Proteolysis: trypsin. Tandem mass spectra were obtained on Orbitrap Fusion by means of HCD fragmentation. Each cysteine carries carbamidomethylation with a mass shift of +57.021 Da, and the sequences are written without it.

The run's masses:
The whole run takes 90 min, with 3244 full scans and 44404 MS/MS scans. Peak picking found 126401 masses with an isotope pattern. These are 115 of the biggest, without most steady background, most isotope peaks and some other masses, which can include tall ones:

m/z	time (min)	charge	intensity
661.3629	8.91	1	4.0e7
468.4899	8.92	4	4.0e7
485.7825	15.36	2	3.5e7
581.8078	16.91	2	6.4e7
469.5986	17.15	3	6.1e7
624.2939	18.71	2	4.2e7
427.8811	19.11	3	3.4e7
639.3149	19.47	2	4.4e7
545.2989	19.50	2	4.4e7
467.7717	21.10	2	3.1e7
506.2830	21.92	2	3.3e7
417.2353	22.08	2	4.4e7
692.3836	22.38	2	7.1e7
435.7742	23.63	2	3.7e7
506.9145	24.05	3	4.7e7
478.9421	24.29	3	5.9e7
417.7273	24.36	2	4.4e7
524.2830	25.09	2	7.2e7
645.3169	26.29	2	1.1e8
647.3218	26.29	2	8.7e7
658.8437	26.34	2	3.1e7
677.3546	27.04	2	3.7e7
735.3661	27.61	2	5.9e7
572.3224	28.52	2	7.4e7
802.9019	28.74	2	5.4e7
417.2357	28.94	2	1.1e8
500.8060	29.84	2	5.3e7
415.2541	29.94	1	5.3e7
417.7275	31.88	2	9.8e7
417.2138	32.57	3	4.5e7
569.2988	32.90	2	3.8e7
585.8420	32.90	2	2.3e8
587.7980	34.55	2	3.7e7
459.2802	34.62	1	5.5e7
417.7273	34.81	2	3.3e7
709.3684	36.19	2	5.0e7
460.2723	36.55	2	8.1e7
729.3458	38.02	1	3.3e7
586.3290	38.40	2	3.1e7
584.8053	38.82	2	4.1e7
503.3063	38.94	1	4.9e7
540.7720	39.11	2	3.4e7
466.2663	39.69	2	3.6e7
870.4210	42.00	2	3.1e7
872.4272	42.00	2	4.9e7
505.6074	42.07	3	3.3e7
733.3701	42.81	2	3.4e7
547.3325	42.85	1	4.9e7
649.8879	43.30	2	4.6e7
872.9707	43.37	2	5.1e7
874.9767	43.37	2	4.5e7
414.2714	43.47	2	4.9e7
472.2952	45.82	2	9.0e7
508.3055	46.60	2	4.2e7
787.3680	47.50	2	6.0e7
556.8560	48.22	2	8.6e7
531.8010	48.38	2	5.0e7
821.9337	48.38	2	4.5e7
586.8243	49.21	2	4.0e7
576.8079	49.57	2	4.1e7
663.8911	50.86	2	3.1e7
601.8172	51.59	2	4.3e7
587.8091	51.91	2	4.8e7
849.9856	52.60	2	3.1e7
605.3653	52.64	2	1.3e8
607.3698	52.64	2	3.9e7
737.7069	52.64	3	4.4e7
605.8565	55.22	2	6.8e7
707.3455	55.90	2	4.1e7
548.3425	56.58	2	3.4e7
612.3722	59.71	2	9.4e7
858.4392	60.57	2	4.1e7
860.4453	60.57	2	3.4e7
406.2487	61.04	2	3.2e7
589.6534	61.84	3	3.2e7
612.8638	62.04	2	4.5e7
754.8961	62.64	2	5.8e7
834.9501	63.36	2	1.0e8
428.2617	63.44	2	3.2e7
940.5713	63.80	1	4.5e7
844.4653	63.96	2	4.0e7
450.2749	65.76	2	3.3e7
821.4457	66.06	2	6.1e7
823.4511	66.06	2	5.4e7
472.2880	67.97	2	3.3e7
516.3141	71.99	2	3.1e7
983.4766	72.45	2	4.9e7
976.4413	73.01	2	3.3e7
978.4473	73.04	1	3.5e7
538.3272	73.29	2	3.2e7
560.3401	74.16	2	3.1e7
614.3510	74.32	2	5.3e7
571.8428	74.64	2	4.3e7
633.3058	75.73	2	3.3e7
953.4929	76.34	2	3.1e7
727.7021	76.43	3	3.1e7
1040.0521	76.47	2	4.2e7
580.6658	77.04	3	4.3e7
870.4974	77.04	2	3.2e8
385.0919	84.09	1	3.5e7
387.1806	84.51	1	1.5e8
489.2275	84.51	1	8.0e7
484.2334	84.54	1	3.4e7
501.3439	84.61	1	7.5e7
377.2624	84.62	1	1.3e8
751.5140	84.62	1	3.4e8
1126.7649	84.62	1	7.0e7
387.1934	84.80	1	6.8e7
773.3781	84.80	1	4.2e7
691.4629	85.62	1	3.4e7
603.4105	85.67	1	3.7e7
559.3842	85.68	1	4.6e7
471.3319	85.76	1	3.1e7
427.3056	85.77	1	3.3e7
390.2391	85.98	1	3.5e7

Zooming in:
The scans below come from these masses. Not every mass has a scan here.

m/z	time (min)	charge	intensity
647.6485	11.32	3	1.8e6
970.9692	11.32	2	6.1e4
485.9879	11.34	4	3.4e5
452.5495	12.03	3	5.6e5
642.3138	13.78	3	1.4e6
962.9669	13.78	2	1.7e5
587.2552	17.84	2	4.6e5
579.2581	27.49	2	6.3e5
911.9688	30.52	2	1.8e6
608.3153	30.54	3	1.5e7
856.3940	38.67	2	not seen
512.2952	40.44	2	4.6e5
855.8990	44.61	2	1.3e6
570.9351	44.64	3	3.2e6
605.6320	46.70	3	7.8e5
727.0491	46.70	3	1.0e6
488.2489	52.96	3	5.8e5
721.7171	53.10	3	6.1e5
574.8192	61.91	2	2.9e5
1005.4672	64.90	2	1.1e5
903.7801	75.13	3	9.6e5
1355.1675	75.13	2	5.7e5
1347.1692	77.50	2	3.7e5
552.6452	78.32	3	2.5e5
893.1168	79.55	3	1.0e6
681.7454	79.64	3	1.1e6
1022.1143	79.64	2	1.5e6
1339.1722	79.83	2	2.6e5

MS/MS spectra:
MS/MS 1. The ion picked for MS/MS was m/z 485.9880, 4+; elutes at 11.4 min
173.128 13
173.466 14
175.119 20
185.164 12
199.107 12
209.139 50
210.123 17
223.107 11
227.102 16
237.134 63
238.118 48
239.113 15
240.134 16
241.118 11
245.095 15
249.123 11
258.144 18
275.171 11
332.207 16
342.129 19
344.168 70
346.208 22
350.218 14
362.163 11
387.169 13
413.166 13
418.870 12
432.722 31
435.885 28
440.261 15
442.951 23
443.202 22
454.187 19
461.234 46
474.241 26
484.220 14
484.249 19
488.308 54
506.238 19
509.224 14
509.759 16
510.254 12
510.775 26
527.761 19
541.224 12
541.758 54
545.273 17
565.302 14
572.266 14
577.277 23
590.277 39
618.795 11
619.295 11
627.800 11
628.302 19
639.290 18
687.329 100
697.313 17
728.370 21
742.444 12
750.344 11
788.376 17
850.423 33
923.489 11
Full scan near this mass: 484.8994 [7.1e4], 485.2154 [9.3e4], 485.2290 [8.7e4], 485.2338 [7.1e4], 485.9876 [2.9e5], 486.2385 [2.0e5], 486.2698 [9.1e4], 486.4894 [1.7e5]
Fragment ions: 275.17: y2 +QK, 346.21: y3 +A, 461.23: y4 +D, 590.28: y5 +E, 687.33: y6 +P, 344.17: y6^2+, 788.38: y7 +T, 237.13: b2 +HV, 350.22: b3 +L, 639.29: b5 +CE, 432.72: b7^2+ +KP, 506.24: b8^2+ +M[Oxidation], 541.76: b9^2+ +A, 577.28: b10^2+ +A, 627.80: b11^2+ +T, 418.87: b11^3+, 258.14: y2-17, 572.27: y5-18, 332.21: b3-18, 618.80: b11-18^2+, 209.14: a2, 199.11: int(TP), 227.10: int(PE), 245.10: int(PM[Oxidation]), 342.13: int(PED), 387.17: int(PM[Oxidation]AA), 413.17: int(PEDA), 541.22: int(PEDAQ), 619.30: b11-18^2+ isotope
Putative peptide: HVLCEKPM[Oxidation]AATPEDAQK (secure)

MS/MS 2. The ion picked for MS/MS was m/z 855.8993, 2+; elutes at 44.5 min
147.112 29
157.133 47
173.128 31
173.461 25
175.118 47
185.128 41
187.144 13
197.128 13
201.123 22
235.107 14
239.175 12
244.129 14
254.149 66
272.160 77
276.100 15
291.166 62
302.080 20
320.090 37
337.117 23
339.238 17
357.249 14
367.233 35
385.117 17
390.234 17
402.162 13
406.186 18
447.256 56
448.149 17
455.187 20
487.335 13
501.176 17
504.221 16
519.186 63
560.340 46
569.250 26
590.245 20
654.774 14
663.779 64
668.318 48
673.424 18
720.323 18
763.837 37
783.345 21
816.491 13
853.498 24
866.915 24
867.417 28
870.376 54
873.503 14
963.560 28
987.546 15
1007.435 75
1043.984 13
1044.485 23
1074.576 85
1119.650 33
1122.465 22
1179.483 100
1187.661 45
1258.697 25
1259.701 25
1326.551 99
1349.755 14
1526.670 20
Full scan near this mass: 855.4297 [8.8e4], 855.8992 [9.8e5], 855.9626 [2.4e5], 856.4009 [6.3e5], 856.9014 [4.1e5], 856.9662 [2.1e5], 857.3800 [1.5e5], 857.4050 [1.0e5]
Fragment ions: 175.12: y1 +R, 406.19: y3 +AC, 569.25: y4 +Y, 668.32: y5 +V, 783.35: y6 +D, 870.38: y7 +S, 1007.44: y8 +H, 504.22: y8^2+, 1122.47: y9 +D, 1179.48: y10 +G, 590.25: y10^2+, 1326.55: y11 +F, 663.78: y11^2+, 720.32: y12^2+ +I, 1526.67: y13 +S, 763.84: y13^2+, 185.13: b2 +AL, 272.16: b3 +S, 654.77: y11-18^2+, 254.15: b3-18, 367.23: b4-18, 157.13: a2, 173.13: int(LS-28), 201.12: int(LS), 235.11: int(YA)
Putative peptide: ALSIFGDHSDVYACR (secure)

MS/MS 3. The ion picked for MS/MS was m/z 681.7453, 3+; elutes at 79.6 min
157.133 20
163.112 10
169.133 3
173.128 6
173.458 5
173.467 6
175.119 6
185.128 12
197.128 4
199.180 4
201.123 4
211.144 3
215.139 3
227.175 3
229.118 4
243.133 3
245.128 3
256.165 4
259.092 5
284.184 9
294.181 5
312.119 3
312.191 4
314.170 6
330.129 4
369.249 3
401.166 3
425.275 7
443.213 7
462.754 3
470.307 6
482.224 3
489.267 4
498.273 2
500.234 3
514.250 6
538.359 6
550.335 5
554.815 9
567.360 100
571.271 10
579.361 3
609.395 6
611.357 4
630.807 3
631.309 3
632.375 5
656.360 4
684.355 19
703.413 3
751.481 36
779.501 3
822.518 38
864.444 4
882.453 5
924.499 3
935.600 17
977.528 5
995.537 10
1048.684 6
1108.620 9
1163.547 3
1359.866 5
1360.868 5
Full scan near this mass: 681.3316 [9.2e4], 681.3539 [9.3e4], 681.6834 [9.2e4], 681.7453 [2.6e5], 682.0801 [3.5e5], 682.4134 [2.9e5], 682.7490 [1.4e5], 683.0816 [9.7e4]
Fragment ions: 175.12: y1 +R, 470.31: y4 +PVV, 567.36: y5 +P, 284.18: y5^2+, 751.48: y7 +AL, 822.52: y8 +A, 935.60: y9 +I, 1048.68: y10 +I, 1359.87: y13 +PTI, 185.13: b2 +AI, 314.17: b3 +E, 443.21: b4 +E, 514.25: b5 +A, 571.27: b6 +G, 684.36: b7 +I, 882.45: b9 +PT, 995.54: b10 +I, 1108.62: b11 +I, 550.34: y5-17, 864.44: b9-18, 977.53: b10-18, 157.13: a2, 656.36: a7, 169.13: int(PV-28), 197.13: int(PV), 199.18: int(II-28), 211.14: int(IP), 215.14: int(TI), 227.18: int(II), 243.13: int(IE), 256.17: int(IAA), 259.09: int(EE), 294.18: int(PPV), 312.12: int(EEA-18), 312.19: int(IPT), 330.13: int(EEA), 369.25: int(IIAA), 425.28: int(IPTI), 538.36: int(PTIII), 609.40: int(PTIIIA), 1360.87: y13 isotope
Putative peptide: AIEEAGIPTIIIAALPPVVR (secure)

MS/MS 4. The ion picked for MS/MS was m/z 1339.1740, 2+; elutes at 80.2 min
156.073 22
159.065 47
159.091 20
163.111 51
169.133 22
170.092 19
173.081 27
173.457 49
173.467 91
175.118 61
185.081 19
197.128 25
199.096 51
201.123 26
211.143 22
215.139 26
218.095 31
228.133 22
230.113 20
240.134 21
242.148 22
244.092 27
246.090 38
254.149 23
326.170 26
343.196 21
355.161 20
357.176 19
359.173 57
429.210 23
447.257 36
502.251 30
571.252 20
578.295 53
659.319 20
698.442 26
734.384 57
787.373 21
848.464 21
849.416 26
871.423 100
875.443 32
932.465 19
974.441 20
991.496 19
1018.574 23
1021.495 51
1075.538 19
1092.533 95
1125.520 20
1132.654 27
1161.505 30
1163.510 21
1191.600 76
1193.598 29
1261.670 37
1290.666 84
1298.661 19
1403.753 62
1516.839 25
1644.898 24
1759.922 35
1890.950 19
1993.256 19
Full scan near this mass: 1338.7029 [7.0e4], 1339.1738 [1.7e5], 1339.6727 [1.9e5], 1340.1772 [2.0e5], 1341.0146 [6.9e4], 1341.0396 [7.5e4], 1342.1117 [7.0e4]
Fragment ions: 447.26: y4, 578.30: y5 +M, 734.38: y7 +GV, 849.42: y8 +D, 1021.50: y10 +AT, 1092.53: y11 +A, 1191.60: y12 +V, 1290.67: y13 +V, 1403.75: y14 +L, 1516.84: y15 +I, 1644.90: y17 +GA, 1759.92: y18 +D, 1890.95: y19 +M, 246.09: b2 +NM, 359.17: b3 +I, 659.32: b7, 787.37: b8 +Q, 1161.51: b12, 571.25: b6-17, 218.10: a2, 197.13: int(IT-18), 215.14: int(IT), 230.11: int(QT), 242.15: int(GAI), 244.09: int(DGA), 343.20: int(ITGA), 357.18: int(DGAI)
Putative peptide: NMITGAAQMDGAILVVAATDGVMAQTK (secure)

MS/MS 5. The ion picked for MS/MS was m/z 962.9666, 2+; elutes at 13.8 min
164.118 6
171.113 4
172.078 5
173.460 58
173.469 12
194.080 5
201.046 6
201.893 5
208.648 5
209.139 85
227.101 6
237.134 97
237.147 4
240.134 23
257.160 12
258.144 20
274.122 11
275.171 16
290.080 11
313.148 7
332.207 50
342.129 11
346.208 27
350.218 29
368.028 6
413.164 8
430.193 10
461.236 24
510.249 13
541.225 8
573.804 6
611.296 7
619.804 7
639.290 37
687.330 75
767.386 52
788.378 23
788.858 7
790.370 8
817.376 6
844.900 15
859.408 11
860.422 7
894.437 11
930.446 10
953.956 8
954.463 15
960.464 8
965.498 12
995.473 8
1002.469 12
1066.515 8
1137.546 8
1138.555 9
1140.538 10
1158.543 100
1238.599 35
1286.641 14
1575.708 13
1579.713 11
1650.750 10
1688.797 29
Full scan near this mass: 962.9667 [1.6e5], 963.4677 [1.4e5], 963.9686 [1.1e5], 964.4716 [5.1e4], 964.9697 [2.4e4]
Against scan 1, the neutral mass is about 16.00 Da lighter. Recurring here: that scan's b2, b3, b5, y2, y3, y4, y6 and y7. Moved by the same mass, divided by the ion's charge: that scan's b11^2+ to 619.80.
Fragment ions: 275.17: y2 +QK, 346.21: y3 +A, 461.24: y4 +D, 687.33: y6 +PE, 788.38: y7 +T, 859.41: y8 +A, 930.45: y9 +A, 1158.54: y11 +PM, 1286.64: y12 +K, 1575.71: y14 +CE, 1688.80: y15 +L, 844.90: y15^2+, 894.44: y16^2+ +V, 237.13: b2 +HV, 350.22: b3 +L, 510.25: b4 +C, 639.29: b5 +E, 767.39: b6 +K, 995.47: b8 +PM, 1066.52: b9 +A, 1137.55: b10 +A, 1238.60: b11 +T, 619.80: b11^2+, 1579.71: b14 +PED, 790.37: b14^2+, 1650.75: b15 +A, 257.16: y2-18, 258.14: y2-17, 1140.54: y11-18, 332.21: b3-18, 611.30: b11-17^2+, 817.38: b15-17^2+, 209.14: a2, 953.96: parent-18^2+, 227.10: int(PE), 274.12: int(LC), 290.08: int(CE), 342.13: int(PED), 413.16: int(PEDA), 541.23: int(PEDAQ), 954.46: parent-18^2+ isotope, 1138.56: b10 isotope
Putative peptide: HVLCEKPMAATPEDAQK (secure)

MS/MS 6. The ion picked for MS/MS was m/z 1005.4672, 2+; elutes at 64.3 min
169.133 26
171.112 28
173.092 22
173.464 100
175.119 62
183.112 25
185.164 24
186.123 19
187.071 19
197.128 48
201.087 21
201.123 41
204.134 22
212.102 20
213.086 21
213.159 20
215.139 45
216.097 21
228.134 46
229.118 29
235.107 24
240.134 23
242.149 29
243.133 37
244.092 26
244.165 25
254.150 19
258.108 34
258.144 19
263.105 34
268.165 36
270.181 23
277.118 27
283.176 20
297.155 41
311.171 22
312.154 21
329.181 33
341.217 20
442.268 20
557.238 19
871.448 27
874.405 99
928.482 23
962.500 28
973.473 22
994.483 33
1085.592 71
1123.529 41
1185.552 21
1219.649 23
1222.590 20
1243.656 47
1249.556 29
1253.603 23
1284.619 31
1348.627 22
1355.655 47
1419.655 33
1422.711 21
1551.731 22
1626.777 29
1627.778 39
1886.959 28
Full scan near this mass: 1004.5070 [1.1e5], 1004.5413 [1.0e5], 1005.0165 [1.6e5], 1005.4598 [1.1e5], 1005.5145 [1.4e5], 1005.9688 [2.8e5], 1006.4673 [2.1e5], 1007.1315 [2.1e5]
Fragment ions: 175.12: y1 +R, 874.41: y7, 973.47: y8 +V, 1249.56: y10 +M[Oxidation]E, 1348.63: y11 +V, 258.11: b3 +GAE, 1419.66: b13, 1185.55: y10-64, 1284.62: y11-64, 1355.66: y12-64
Putative peptide: GAEFSVAVM[Oxidation]EVPWEEASR (probable)

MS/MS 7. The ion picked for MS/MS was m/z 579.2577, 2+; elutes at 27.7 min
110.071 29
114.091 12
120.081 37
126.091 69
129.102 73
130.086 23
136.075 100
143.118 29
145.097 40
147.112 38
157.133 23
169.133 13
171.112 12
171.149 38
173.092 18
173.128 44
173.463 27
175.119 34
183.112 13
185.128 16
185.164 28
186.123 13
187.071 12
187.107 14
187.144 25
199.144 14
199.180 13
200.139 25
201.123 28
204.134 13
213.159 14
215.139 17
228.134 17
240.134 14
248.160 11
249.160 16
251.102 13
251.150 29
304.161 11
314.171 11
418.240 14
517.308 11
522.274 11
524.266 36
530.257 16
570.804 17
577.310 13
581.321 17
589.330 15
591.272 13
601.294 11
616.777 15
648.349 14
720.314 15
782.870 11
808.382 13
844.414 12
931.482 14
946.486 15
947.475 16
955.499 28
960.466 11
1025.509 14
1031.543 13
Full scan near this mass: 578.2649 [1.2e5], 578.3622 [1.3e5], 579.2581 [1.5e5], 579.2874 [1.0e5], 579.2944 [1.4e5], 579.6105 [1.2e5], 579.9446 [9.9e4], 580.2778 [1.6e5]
Fragment ions: 175.12: y1 +R, 418.24: y4 +SVG, 517.31: y5 +V, 648.35: y6 +M, 808.38: y7 +C, 187.07: b2 +AD, 136.08: imm. Y
Putative peptide: ADYCMVSVGR (probable)

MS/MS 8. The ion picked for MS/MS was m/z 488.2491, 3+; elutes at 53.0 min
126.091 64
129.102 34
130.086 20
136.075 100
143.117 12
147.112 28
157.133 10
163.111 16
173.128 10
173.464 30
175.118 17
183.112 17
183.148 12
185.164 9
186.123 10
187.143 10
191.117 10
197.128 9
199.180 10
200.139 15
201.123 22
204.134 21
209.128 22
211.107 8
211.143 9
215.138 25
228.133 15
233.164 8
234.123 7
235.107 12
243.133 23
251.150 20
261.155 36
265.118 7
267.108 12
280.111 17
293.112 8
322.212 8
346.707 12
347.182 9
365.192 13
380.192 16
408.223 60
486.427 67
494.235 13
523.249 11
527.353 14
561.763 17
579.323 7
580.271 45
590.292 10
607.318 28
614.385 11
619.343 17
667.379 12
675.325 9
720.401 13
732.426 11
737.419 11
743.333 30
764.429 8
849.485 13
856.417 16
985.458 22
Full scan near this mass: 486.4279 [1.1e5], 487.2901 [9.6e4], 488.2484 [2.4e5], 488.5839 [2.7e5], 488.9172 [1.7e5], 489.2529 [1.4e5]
Fragment ions: 147.11: y1 +K, 204.13: y2 +G, 261.16: y3 +G, 408.22: y4 +F, 523.25: y5 +D, 580.27: y6 +G, 743.33: y7 +Y, 856.42: y8 +I, 985.46: y9 +E, 561.76: y10^2+ +H, 675.33: y12^2+ +NL, 228.13: b2 +LN, 607.32: b5 +LHE, 720.40: b6 +I, 129.10: y1-18, 130.09: y1-17, 186.12: y2-18, 211.11: b2-17, 590.29: b5-17, 200.14: a2, 579.32: a5, 215.14: int(EI-28), 243.13: int(EI), 251.15: int(LH), 267.11: int(HE), 365.19: int(NLH), 380.19: int(LHE), 494.24: int(NLHE), 136.08: imm. Y
Putative peptide: LNLHEIYGDFGGK (secure)

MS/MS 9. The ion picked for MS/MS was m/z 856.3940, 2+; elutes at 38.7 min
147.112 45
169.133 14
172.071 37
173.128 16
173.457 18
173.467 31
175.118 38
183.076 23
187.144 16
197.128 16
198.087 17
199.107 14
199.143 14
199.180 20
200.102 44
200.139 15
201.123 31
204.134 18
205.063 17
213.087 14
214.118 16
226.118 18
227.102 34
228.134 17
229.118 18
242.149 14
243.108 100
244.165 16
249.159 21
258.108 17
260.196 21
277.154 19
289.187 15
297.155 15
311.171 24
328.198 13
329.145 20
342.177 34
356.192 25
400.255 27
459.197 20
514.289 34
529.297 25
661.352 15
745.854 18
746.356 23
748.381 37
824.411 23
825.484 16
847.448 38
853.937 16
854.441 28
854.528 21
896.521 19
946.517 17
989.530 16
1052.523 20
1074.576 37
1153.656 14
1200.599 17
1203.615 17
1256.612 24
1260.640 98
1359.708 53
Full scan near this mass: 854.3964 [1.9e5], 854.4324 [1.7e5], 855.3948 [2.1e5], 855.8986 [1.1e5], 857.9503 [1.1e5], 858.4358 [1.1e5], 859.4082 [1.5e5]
Fragment ions: none made
Putative peptide: unidentified

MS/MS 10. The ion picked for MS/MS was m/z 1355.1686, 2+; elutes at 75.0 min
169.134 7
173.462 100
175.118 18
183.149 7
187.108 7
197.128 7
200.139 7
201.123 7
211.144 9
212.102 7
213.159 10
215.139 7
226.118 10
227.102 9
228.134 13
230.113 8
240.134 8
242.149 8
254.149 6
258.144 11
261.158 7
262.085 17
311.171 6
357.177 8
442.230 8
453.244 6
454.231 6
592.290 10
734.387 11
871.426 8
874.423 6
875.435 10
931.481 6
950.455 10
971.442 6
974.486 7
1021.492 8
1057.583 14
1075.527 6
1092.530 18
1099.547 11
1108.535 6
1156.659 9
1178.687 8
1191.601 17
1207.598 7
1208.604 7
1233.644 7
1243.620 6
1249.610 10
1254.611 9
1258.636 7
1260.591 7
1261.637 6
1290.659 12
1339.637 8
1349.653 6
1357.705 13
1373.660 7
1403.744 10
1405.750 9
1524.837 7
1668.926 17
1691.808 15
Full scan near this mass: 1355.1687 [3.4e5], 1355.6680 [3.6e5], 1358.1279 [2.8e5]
Against scan 4, the neutral mass is about 31.99 Da heavier. Recurring here: that scan's y7, y10, y11, y12, y13 and y14.
Fragment ions: 734.39: y7, 950.46: y9 +TD, 1021.49: y10 +A, 1092.53: y11 +A, 1191.60: y12 +V, 1290.66: y13 +V, 1403.74: y14 +L, 262.09: b2 +NM[Oxidation], 1108.54: y23-18^2+, 311.17: b3-64
Putative peptide: NM[Oxidation]ITGAAQM[Oxidation]DGAILVVAATDGVMAQTK (probable)

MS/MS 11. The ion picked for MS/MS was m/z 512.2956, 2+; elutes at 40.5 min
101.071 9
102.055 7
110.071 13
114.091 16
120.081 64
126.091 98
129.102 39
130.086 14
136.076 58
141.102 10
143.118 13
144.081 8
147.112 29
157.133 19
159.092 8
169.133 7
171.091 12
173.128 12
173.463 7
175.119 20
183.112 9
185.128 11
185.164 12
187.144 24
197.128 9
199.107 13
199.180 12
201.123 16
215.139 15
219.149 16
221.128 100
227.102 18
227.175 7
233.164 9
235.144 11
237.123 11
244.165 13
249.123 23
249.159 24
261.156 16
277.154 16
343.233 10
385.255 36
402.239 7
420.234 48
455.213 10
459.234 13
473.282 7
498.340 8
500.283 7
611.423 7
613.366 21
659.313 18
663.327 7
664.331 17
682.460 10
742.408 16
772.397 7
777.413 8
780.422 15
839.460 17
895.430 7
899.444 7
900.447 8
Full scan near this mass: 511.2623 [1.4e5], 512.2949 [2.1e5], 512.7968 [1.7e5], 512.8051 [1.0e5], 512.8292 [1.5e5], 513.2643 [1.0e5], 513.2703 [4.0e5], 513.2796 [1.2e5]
Fragment ions: 175.12: y1 +R, 385.26: y3 +PL, 500.28: y4 +D, 613.37: y5 +L, 742.41: y6 +E, 839.46: y7 +P, 420.23: y7^2+, 185.13: b2 +LA, 157.13: a2, 102.06: imm. E
Putative peptide: LAPELDPLR (secure)

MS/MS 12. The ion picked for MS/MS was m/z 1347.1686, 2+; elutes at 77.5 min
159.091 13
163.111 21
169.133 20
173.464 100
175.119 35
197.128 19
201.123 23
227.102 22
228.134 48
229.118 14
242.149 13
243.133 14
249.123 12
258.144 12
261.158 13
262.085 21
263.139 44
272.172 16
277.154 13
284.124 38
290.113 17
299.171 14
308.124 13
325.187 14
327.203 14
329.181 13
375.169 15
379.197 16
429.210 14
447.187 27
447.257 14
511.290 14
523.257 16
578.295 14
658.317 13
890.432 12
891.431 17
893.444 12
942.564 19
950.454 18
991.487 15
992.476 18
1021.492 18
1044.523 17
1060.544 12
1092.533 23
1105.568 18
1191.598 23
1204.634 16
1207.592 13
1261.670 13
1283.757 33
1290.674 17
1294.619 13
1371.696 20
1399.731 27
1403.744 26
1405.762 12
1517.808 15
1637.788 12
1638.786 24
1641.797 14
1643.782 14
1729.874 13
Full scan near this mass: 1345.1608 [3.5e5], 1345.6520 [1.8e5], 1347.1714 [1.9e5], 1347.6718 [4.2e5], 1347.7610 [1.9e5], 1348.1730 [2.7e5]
Relative to scan 10, the neutral mass is about 16.00 Da lighter. Recurring here: scan 10's b2, y9, y10, y11, y12, y13 and y14.
Fragment ions: 447.26: y4, 578.30: y5 +M, 950.45: y9, 1021.49: y10 +A, 1092.53: y11 +A, 1191.60: y12 +V, 1290.67: y13 +V, 1403.74: y14 +L, 262.09: b2 +NM[Oxidation], 375.17: b3 +I
Putative peptide: NM[Oxidation]ITGAAQMDGAILVVAATDGVMAQTK (probable)

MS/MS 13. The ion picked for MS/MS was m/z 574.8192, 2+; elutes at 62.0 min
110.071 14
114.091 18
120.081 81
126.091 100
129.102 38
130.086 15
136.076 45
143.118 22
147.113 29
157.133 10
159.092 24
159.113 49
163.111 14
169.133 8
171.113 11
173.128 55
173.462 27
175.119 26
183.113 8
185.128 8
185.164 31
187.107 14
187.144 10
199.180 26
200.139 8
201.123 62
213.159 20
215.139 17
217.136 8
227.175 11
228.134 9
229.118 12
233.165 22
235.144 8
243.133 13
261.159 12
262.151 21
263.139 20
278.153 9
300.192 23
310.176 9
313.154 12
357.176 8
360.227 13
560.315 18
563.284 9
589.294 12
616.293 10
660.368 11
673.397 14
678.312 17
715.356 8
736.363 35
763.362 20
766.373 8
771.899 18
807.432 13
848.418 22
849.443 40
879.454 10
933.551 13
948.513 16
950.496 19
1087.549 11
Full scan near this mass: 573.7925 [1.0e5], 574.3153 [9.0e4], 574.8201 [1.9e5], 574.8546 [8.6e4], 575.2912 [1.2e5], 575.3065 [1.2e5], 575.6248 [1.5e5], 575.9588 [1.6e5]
Fragment ions: 175.12: y1 +R, 589.29: y5, 736.36: y6 +F, 849.44: y7 +L, 948.51: y8 +V, 201.12: b2 +SL, 300.19: b3 +V, 183.11: b2-18, 173.13: a2, 360.23: int(VLF), 120.08: imm. F
Putative peptide: SLVLFDEIGR (uncertain) or SLVLFDELGR (uncertain)
I/L variants: identical fragment masses.

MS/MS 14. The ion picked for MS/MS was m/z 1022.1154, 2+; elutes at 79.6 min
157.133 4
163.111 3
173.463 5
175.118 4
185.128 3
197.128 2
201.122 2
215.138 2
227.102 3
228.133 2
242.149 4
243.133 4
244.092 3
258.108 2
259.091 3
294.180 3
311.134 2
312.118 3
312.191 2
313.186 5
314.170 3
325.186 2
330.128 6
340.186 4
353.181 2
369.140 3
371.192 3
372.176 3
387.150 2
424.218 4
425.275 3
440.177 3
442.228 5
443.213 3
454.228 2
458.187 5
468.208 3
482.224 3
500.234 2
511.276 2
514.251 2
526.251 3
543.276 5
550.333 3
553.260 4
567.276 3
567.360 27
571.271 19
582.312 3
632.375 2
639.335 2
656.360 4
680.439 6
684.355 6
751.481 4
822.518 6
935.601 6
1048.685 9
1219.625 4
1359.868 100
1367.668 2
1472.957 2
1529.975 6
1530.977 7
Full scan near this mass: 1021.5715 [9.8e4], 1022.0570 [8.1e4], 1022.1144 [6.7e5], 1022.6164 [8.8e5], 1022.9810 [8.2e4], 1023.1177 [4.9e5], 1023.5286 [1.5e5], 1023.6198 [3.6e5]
Same neutral mass as scan 3, at another charge and at about the same time. Recurring here: scan 3's b7, y1, y5, y7, y8, y9, y10 and y13.
Fragment ions: 175.12: y1 +R, 567.36: y5, 680.44: y6 +L, 751.48: y7 +A, 822.52: y8 +A, 935.60: y9 +I, 1048.69: y10 +I, 1359.87: y13 +PTI, 1472.96: y14 +I, 1529.98: y15 +G, 185.13: b2 +AI, 314.17: b3 +E, 443.21: b4 +E, 514.25: b5 +A, 571.27: b6 +G, 684.36: b7 +I, 550.33: y5-17, 553.26: b6-18, 157.13: a2, 543.28: a6, 656.36: a7, 197.13: int(PV), 215.14: int(TI), 242.15: int(AGI), 243.13: int(IE), 258.11: int(EAG), 259.09: int(EE), 294.18: int(PPV), 312.12: int(EEA-18), 312.19: int(IPT), 330.13: int(EEA), 371.19: int(EAGI), 372.18: int(IEE), 387.15: int(EEAG), 425.28: int(IPTI), 1530.98: y15 isotope
Putative peptide: AIEEAGIPTIIIAALPPVVR (secure)

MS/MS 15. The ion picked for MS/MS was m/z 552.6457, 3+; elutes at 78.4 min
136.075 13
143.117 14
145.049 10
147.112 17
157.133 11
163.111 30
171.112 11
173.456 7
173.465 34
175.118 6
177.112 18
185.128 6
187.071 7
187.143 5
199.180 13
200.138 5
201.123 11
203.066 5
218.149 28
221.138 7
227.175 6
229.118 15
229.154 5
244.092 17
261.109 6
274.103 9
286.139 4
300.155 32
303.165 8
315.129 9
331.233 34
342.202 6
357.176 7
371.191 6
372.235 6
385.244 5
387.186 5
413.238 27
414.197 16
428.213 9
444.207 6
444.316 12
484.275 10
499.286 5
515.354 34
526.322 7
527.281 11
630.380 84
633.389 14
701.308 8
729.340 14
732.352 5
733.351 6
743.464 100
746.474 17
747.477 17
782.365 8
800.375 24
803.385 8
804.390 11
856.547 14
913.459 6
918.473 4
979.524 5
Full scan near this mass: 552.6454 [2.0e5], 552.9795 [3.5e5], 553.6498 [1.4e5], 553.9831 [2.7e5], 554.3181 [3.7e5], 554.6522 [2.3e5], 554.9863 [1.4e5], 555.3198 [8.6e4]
Fragment ions: 147.11: y1 +K, 218.15: y2 +A, 331.23: y3 +L, 444.32: y4 +I, 515.35: y5 +A, 630.38: y6 +D, 743.46: y7 +L, 372.24: y7^2+, 856.55: y8 +I, 171.11: b2 +VA, 286.14: b3 +D, 414.20: b4 +Q, 527.28: b5 +I, 729.34: b7 +SD, 800.38: b8 +A, 913.46: b9 +I, 200.14: y2-18, 201.12: y2-17, 782.37: b8-18, 143.12: a2, 499.29: a5, 157.13: int(AI-28), 185.13: int(AI), 187.07: int(AD), 199.18: int(IL-28), 203.07: int(SD), 227.18: int(IL), 229.12: int(LD), 244.09: int(DQ), 274.10: int(SDA), 300.16: int(DAI), 315.13: int(ADQ), 342.20: int(ILD), 357.18: int(DQI), 387.19: int(ISDA), 413.24: int(DAIL), 428.21: int(ADQI), 444.21: int(DQIS)
Putative peptide: VADQISDAILDAILAK (secure)

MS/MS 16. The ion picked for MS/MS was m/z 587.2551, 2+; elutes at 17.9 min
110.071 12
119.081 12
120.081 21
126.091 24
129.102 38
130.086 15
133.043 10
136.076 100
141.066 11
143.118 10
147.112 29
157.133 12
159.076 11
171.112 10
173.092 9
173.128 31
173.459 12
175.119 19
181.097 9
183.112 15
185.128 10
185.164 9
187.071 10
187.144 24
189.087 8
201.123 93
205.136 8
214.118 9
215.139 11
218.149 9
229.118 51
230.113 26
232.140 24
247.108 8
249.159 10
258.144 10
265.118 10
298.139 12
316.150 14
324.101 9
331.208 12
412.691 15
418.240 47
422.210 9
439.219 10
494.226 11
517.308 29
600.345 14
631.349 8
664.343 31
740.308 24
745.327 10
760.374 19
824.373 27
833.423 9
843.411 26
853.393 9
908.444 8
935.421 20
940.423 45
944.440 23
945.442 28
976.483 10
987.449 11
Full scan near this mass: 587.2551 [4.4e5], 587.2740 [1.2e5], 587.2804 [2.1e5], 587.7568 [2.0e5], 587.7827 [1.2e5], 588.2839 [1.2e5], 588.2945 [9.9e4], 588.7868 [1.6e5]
Compared with scan 7, the neutral mass is about 15.99 Da heavier. The peaks in common include scan 7's b2, y1, y4 and y5. Shifted by that mass: that scan's y6 to 664.34, y7 to 824.37.
Fragment ions: 175.12: y1 +R, 232.14: y2 +G, 331.21: y3 +V, 418.24: y4 +S, 517.31: y5 +V, 664.34: y6 +M[Oxidation], 824.37: y7 +C, 412.69: y7^2+, 494.23: y8^2+ +Y, 187.07: b2 +AD, 600.35: y6-64, 760.37: y7-64, 159.08: a2, 133.04: imm. C(cam), 136.08: imm. Y
Putative peptide: ADYCM[Oxidation]VSVGR (secure)

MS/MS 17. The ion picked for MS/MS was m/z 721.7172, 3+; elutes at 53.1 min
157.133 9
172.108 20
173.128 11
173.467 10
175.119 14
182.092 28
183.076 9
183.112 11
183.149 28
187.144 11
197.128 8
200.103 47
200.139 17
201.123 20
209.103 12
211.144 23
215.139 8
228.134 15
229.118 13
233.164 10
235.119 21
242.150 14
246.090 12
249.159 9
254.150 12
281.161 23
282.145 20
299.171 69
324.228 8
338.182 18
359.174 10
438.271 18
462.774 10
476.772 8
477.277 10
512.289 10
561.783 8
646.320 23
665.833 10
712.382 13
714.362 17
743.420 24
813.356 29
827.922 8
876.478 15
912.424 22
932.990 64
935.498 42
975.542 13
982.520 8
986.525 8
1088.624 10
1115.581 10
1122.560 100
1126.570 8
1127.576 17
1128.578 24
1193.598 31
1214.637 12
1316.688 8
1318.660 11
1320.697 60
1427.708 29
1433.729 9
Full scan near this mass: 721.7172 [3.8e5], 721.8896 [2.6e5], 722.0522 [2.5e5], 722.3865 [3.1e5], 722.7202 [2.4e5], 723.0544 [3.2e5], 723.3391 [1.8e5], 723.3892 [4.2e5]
Fragment ions: 175.12: y1 +R, 338.18: y2 +Y, 813.36: y7, 912.42: y8 +V, 1122.56: y10 +PL, 561.78: y10^2+, 1193.60: y11 +A, 665.83: y12^2+ +H, 1427.71: y13 +P, 714.36: y13^2+, 827.92: y15^2+ +IN, 932.99: y17^2+ +PL, 982.52: y18^2+ +V, 200.10: b2 +QA, 299.17: b3 +V, 182.09: b2-18, 183.08: b2-17, 281.16: b3-18, 282.15: b3-17, 476.77: b9-18^2+, 512.29: b10-18^2+, 172.11: a2, 183.15: int(PL-28), 197.13: int(VP), 200.14: int(IN-28), 209.10: int(HA), 211.14: int(PL), 228.13: int(IN), 235.12: int(PH), 324.23: int(PLI), 438.27: int(PLIN)
Putative peptide: QAVPLINPHAPLVGTGMEYR (uncertain) or QAVPLINPHAPIVGTGMEYR (uncertain)
I/L variants: identical fragment masses.

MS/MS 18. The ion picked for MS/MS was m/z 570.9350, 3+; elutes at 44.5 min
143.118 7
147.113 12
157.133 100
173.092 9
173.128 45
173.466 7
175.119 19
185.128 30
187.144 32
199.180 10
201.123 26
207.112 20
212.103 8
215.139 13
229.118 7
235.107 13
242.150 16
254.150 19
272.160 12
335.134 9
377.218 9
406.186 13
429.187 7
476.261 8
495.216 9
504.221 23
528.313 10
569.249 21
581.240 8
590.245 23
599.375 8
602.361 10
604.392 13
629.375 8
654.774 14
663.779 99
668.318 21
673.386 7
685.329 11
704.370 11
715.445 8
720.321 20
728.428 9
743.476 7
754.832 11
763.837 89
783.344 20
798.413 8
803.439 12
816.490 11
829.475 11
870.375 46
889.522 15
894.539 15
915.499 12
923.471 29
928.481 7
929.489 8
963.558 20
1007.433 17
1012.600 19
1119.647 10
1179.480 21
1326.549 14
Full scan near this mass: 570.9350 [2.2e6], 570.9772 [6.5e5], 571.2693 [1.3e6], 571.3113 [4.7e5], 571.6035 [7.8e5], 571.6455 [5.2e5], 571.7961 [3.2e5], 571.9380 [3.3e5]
The same neutral mass as scan 2, in a different charge state and at about the same time. Recurring here: that scan's y8, y8^2+, y10, y10^2+, y11, y11^2+, y12^2+ and y13^2+.
Fragment ions: 175.12: y1 +R, 406.19: y3 +AC, 569.25: y4 +Y, 668.32: y5 +V, 783.34: y6 +D, 870.38: y7 +S, 1007.43: y8 +H, 504.22: y8^2+, 1179.48: y10 +GD, 590.25: y10^2+, 1326.55: y11 +F, 663.78: y11^2+, 720.32: y12^2+ +I, 763.84: y13^2+ +S, 185.13: b2 +AL, 272.16: b3 +S, 495.22: y8-18^2+, 581.24: y10-18^2+, 654.77: y11-18^2+, 754.83: y13-18^2+, 254.15: b3-18, 157.13: a2, 173.13: int(LS-28), 201.12: int(LS), 207.11: int(YA-28), 235.11: int(YA)
Putative peptide: ALSIFGDHSDVYACR (secure)

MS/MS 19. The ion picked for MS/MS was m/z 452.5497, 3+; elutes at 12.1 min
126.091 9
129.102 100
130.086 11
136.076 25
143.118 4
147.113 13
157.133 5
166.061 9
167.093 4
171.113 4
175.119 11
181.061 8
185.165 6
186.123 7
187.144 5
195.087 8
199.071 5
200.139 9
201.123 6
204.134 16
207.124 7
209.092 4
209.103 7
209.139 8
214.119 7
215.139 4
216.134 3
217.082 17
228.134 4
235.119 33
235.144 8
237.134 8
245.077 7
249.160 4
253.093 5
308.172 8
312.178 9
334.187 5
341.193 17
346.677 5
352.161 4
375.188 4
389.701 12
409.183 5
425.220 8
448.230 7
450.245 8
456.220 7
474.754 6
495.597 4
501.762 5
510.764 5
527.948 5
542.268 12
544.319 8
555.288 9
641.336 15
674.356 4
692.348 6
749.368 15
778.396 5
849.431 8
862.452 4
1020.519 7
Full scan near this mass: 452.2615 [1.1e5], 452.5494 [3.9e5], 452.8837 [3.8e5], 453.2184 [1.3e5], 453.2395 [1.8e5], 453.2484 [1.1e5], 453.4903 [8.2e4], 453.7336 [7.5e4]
Fragment ions: 175.12: y1 +R, 312.18: y2 +H, 542.27: y4 +TE, 641.34: y5 +V, 778.40: y6 +H, 389.70: y6^2+, 849.43: y7 +A, 425.22: y7^2+, 474.75: y8^2+ +V, 245.08: b2 +DE, 217.08: a2, 308.17: int(VAH), 136.08: imm. Y
Putative peptide: DEYVAHVTEHR (secure)
Looks chimeric with: TKPHVNIGTIGHVDHGK (4+), giving 147.11: y1, 204.13: y2, 341.19: y3, 456.22: y4, 555.29: y5, 692.35: y6, 749.37: y7, 862.45: y8, 1020.52: y10

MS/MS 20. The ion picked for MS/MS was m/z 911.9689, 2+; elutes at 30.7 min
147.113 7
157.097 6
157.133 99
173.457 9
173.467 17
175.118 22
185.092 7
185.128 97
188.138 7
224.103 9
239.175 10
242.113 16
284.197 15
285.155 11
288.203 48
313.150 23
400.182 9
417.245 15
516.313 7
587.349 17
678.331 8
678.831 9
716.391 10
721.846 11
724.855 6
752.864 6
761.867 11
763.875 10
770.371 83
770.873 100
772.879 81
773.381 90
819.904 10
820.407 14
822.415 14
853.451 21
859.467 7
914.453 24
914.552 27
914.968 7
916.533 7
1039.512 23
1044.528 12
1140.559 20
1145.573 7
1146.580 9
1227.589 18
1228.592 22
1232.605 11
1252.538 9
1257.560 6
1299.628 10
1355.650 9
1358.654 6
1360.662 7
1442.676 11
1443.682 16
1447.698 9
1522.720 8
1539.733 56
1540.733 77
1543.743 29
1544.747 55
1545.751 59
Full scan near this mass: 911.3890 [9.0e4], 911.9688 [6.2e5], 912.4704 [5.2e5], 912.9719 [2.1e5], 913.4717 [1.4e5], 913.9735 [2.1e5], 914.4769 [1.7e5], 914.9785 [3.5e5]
Fragment ions: 175.12: y1 +R, 288.20: y2 +L, 417.25: y3 +E, 516.31: y4 +V, 587.35: y5 +A, 716.39: y6 +E, 853.45: y7 +H, 1039.51: y9 +GE, 1140.56: y10 +T, 1227.59: y11 +S, 1355.65: y13 +GA, 678.33: y13^2+, 1442.68: y14 +S, 721.85: y14^2+, 1539.73: y15 +P, 770.37: y15^2+, 819.90: y16^2+ +V, 185.13: b2 +AI, 284.20: b3 +V, 1522.72: y15-17, 157.13: a2, 157.10: int(PS-28), 185.09: int(PS), 224.10: int(PSG-18), 242.11: int(PSG), 313.15: int(PSGA), 400.18: int(PSGAS), 678.83: y13^2+ isotope, 770.87: y15^2+ isotope, 820.41: y16^2+ isotope, 1228.59: y11 isotope, 1443.68: y14 isotope, 1540.73: y15 isotope
Putative peptide: AIVPSGASTGEHEAVELR (secure)

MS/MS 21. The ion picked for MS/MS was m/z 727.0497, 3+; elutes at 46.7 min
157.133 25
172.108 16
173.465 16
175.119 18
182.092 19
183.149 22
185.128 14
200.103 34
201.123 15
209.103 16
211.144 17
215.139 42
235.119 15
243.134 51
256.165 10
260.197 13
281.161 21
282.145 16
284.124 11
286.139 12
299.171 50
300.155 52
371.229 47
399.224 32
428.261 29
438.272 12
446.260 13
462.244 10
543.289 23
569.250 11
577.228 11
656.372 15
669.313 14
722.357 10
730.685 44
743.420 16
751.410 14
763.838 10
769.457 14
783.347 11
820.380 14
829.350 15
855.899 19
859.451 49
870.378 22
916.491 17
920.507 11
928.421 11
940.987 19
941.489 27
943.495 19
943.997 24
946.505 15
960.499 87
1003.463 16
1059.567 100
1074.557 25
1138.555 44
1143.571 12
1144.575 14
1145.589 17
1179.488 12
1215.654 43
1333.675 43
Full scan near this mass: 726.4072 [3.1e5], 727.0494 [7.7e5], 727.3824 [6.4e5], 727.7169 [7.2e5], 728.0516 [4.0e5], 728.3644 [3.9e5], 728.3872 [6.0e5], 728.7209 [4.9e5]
Fragment ions: 175.12: y1 +R, 829.35: y7, 928.42: y8 +V, 1138.56: y10 +PL, 722.36: y13^2+ +PHA, 940.99: y17^2+, 200.10: b2 +QA, 299.17: b3 +V, 1074.56: y10-64, 1145.59: y11-64, 182.09: b2-18, 281.16: b3-18, 282.15: b3-17, 172.11: a2, 941.49: y17^2+ isotope
Putative peptide: QAVPLINPHAPLVGTGM[Oxidation]EYR (uncertain) or QAVPLINPHAPIVGTGM[Oxidation]EYR (uncertain)
I/L variants: identical fragment masses.

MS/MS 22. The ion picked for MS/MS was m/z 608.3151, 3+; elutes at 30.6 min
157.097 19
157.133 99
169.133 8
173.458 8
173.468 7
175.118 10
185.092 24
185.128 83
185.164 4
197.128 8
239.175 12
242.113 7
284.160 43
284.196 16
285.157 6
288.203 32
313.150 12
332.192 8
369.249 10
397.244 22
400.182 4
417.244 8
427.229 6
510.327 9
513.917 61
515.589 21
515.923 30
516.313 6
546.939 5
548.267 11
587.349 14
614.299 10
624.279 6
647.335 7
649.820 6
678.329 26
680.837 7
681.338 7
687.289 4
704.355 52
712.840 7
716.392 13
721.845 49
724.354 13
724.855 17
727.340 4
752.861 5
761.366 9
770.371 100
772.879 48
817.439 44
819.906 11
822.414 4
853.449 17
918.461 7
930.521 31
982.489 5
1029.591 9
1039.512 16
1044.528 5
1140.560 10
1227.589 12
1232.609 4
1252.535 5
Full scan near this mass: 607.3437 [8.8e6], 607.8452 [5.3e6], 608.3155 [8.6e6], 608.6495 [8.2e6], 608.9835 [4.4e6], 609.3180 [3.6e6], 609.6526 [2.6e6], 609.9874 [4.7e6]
Same neutral mass as scan 20, in a different charge state and at about the same time. Shared peaks include that scan's y7, y9, y10, y11, y13^2+, y14^2+, y15^2+ and y16^2+.
Fragment ions: 175.12: y1 +R, 288.20: y2 +L, 417.24: y3 +E, 516.31: y4 +V, 587.35: y5 +A, 716.39: y6 +E, 853.45: y7 +H, 427.23: y7^2+, 982.49: y8 +E, 1039.51: y9 +G, 1140.56: y10 +T, 1227.59: y11 +S, 614.30: y11^2+, 649.82: y12^2+ +A, 678.33: y13^2+ +G, 721.85: y14^2+ +S, 770.37: y15^2+ +P, 513.92: y15^3+, 819.91: y16^2+ +V, 546.94: y16^3+, 185.13: b2 +AI, 284.20: b3 +V, 712.84: y14-18^2+, 761.37: y15-18^2+, 157.13: a2, 169.13: int(VP-28), 197.13: int(VP), 242.11: int(PSG), 313.15: int(PSGA), 400.18: int(PSGAS)
Putative peptide: AIVPSGASTGEHEAVELR (secure)
Looks chimeric with: SPVILGVSEGAGK (2+), giving 185.09: b2, 284.16: b3, 332.19: y4, 397.24: b4, 510.33: b5, 548.27: y6, 647.34: y7, 704.36: y8, 817.44: y9, 930.52: y10, 1029.59: y11

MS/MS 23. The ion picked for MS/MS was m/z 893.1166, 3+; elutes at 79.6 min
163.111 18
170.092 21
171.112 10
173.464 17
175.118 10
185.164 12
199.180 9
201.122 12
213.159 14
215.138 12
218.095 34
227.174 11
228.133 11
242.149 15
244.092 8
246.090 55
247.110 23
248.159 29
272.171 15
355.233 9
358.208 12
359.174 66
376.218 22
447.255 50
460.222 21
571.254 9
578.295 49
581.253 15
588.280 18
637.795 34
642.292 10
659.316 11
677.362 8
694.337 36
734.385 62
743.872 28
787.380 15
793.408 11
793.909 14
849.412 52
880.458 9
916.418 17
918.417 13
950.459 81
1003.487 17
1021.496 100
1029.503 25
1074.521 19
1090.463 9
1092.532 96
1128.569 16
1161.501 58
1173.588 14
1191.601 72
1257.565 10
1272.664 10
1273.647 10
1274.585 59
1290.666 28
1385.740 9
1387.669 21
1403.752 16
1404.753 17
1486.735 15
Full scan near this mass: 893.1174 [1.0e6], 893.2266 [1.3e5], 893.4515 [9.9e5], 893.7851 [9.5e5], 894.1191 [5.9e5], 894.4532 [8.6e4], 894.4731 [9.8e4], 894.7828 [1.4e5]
The same neutral mass as scan 4, at another charge. Shared peaks include scan 4's y5, y7, y8, y10, y11, y12, y13 and y14.
Fragment ions: 248.16: y2 +TK, 376.22: y3 +Q, 447.26: y4 +A, 578.30: y5 +M, 677.36: y6 +V, 734.39: y7 +G, 849.41: y8 +D, 950.46: y9 +T, 1021.50: y10 +A, 1092.53: y11 +A, 1191.60: y12 +V, 1290.67: y13 +V, 1403.75: y14 +L, 880.46: y18^2+, 246.09: b2 +NM, 359.17: b3 +I, 460.22: b4 +T, 588.28: b6 +GA, 659.32: b7 +A, 787.38: b8 +Q, 918.42: b9 +M, 1090.46: b11 +DG, 1161.50: b12 +A, 1274.59: b13 +I, 1387.67: b14 +L, 1486.74: b15 +V, 358.21: y3-18, 1003.49: y10-18, 1074.52: y11-18, 1173.59: y12-18, 1272.66: y13-18, 1273.65: y13-17, 1385.74: y14-18, 571.25: b6-17, 642.29: b7-17, 1257.57: b13-17, 218.10: a2, 171.11: int(VA), 185.16: int(LV-28), 199.18: int(IL-28), 213.16: int(LV), 215.14: int(IT), 227.17: int(IL), 242.15: int(GAI), 244.09: int(DGA), 355.23: int(GAIL), 1404.75: y14 isotope
Putative peptide: NMITGAAQMDGAILVVAATDGVMAQTK (secure)

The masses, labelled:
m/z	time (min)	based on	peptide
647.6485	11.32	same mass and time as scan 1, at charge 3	HVLCEKPM[Oxidation]AATPEDAQK
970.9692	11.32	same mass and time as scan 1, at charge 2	HVLCEKPM[Oxidation]AATPEDAQK
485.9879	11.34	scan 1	HVLCEKPM[Oxidation]AATPEDAQK
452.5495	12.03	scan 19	DEYVAHVTEHR
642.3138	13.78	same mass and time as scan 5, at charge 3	HVLCEKPMAATPEDAQK
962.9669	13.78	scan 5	HVLCEKPMAATPEDAQK
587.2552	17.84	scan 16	ADYCM[Oxidation]VSVGR
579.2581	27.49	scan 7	ADYCMVSVGR
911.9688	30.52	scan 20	AIVPSGASTGEHEAVELR
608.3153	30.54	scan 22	AIVPSGASTGEHEAVELR
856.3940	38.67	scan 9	unlabelled
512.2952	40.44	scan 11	LAPELDPLR
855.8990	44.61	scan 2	ALSIFGDHSDVYACR
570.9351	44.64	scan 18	ALSIFGDHSDVYACR
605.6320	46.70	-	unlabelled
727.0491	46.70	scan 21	QAVPLINPHAPLVGTGM[Oxidation]EYR (I or L uncertain)
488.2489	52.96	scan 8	LNLHEIYGDFGGK
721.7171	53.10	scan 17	QAVPLINPHAPLVGTGMEYR (I or L uncertain)
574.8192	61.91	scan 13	SLVLFDEIGR (I or L uncertain)
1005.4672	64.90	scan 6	GAEFSVAVM[Oxidation]EVPWEEASR
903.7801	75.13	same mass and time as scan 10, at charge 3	NM[Oxidation]ITGAAQM[Oxidation]DGAILVVAATDGVMAQTK
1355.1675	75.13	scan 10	NM[Oxidation]ITGAAQM[Oxidation]DGAILVVAATDGVMAQTK
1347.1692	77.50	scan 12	NM[Oxidation]ITGAAQMDGAILVVAATDGVMAQTK
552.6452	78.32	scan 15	VADQISDAILDAILAK
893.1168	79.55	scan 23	NMITGAAQMDGAILVVAATDGVMAQTK
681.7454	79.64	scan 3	AIEEAGIPTIIIAALPPVVR
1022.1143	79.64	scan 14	AIEEAGIPTIIIAALPPVVR
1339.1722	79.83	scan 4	NMITGAAQMDGAILVVAATDGVMAQTK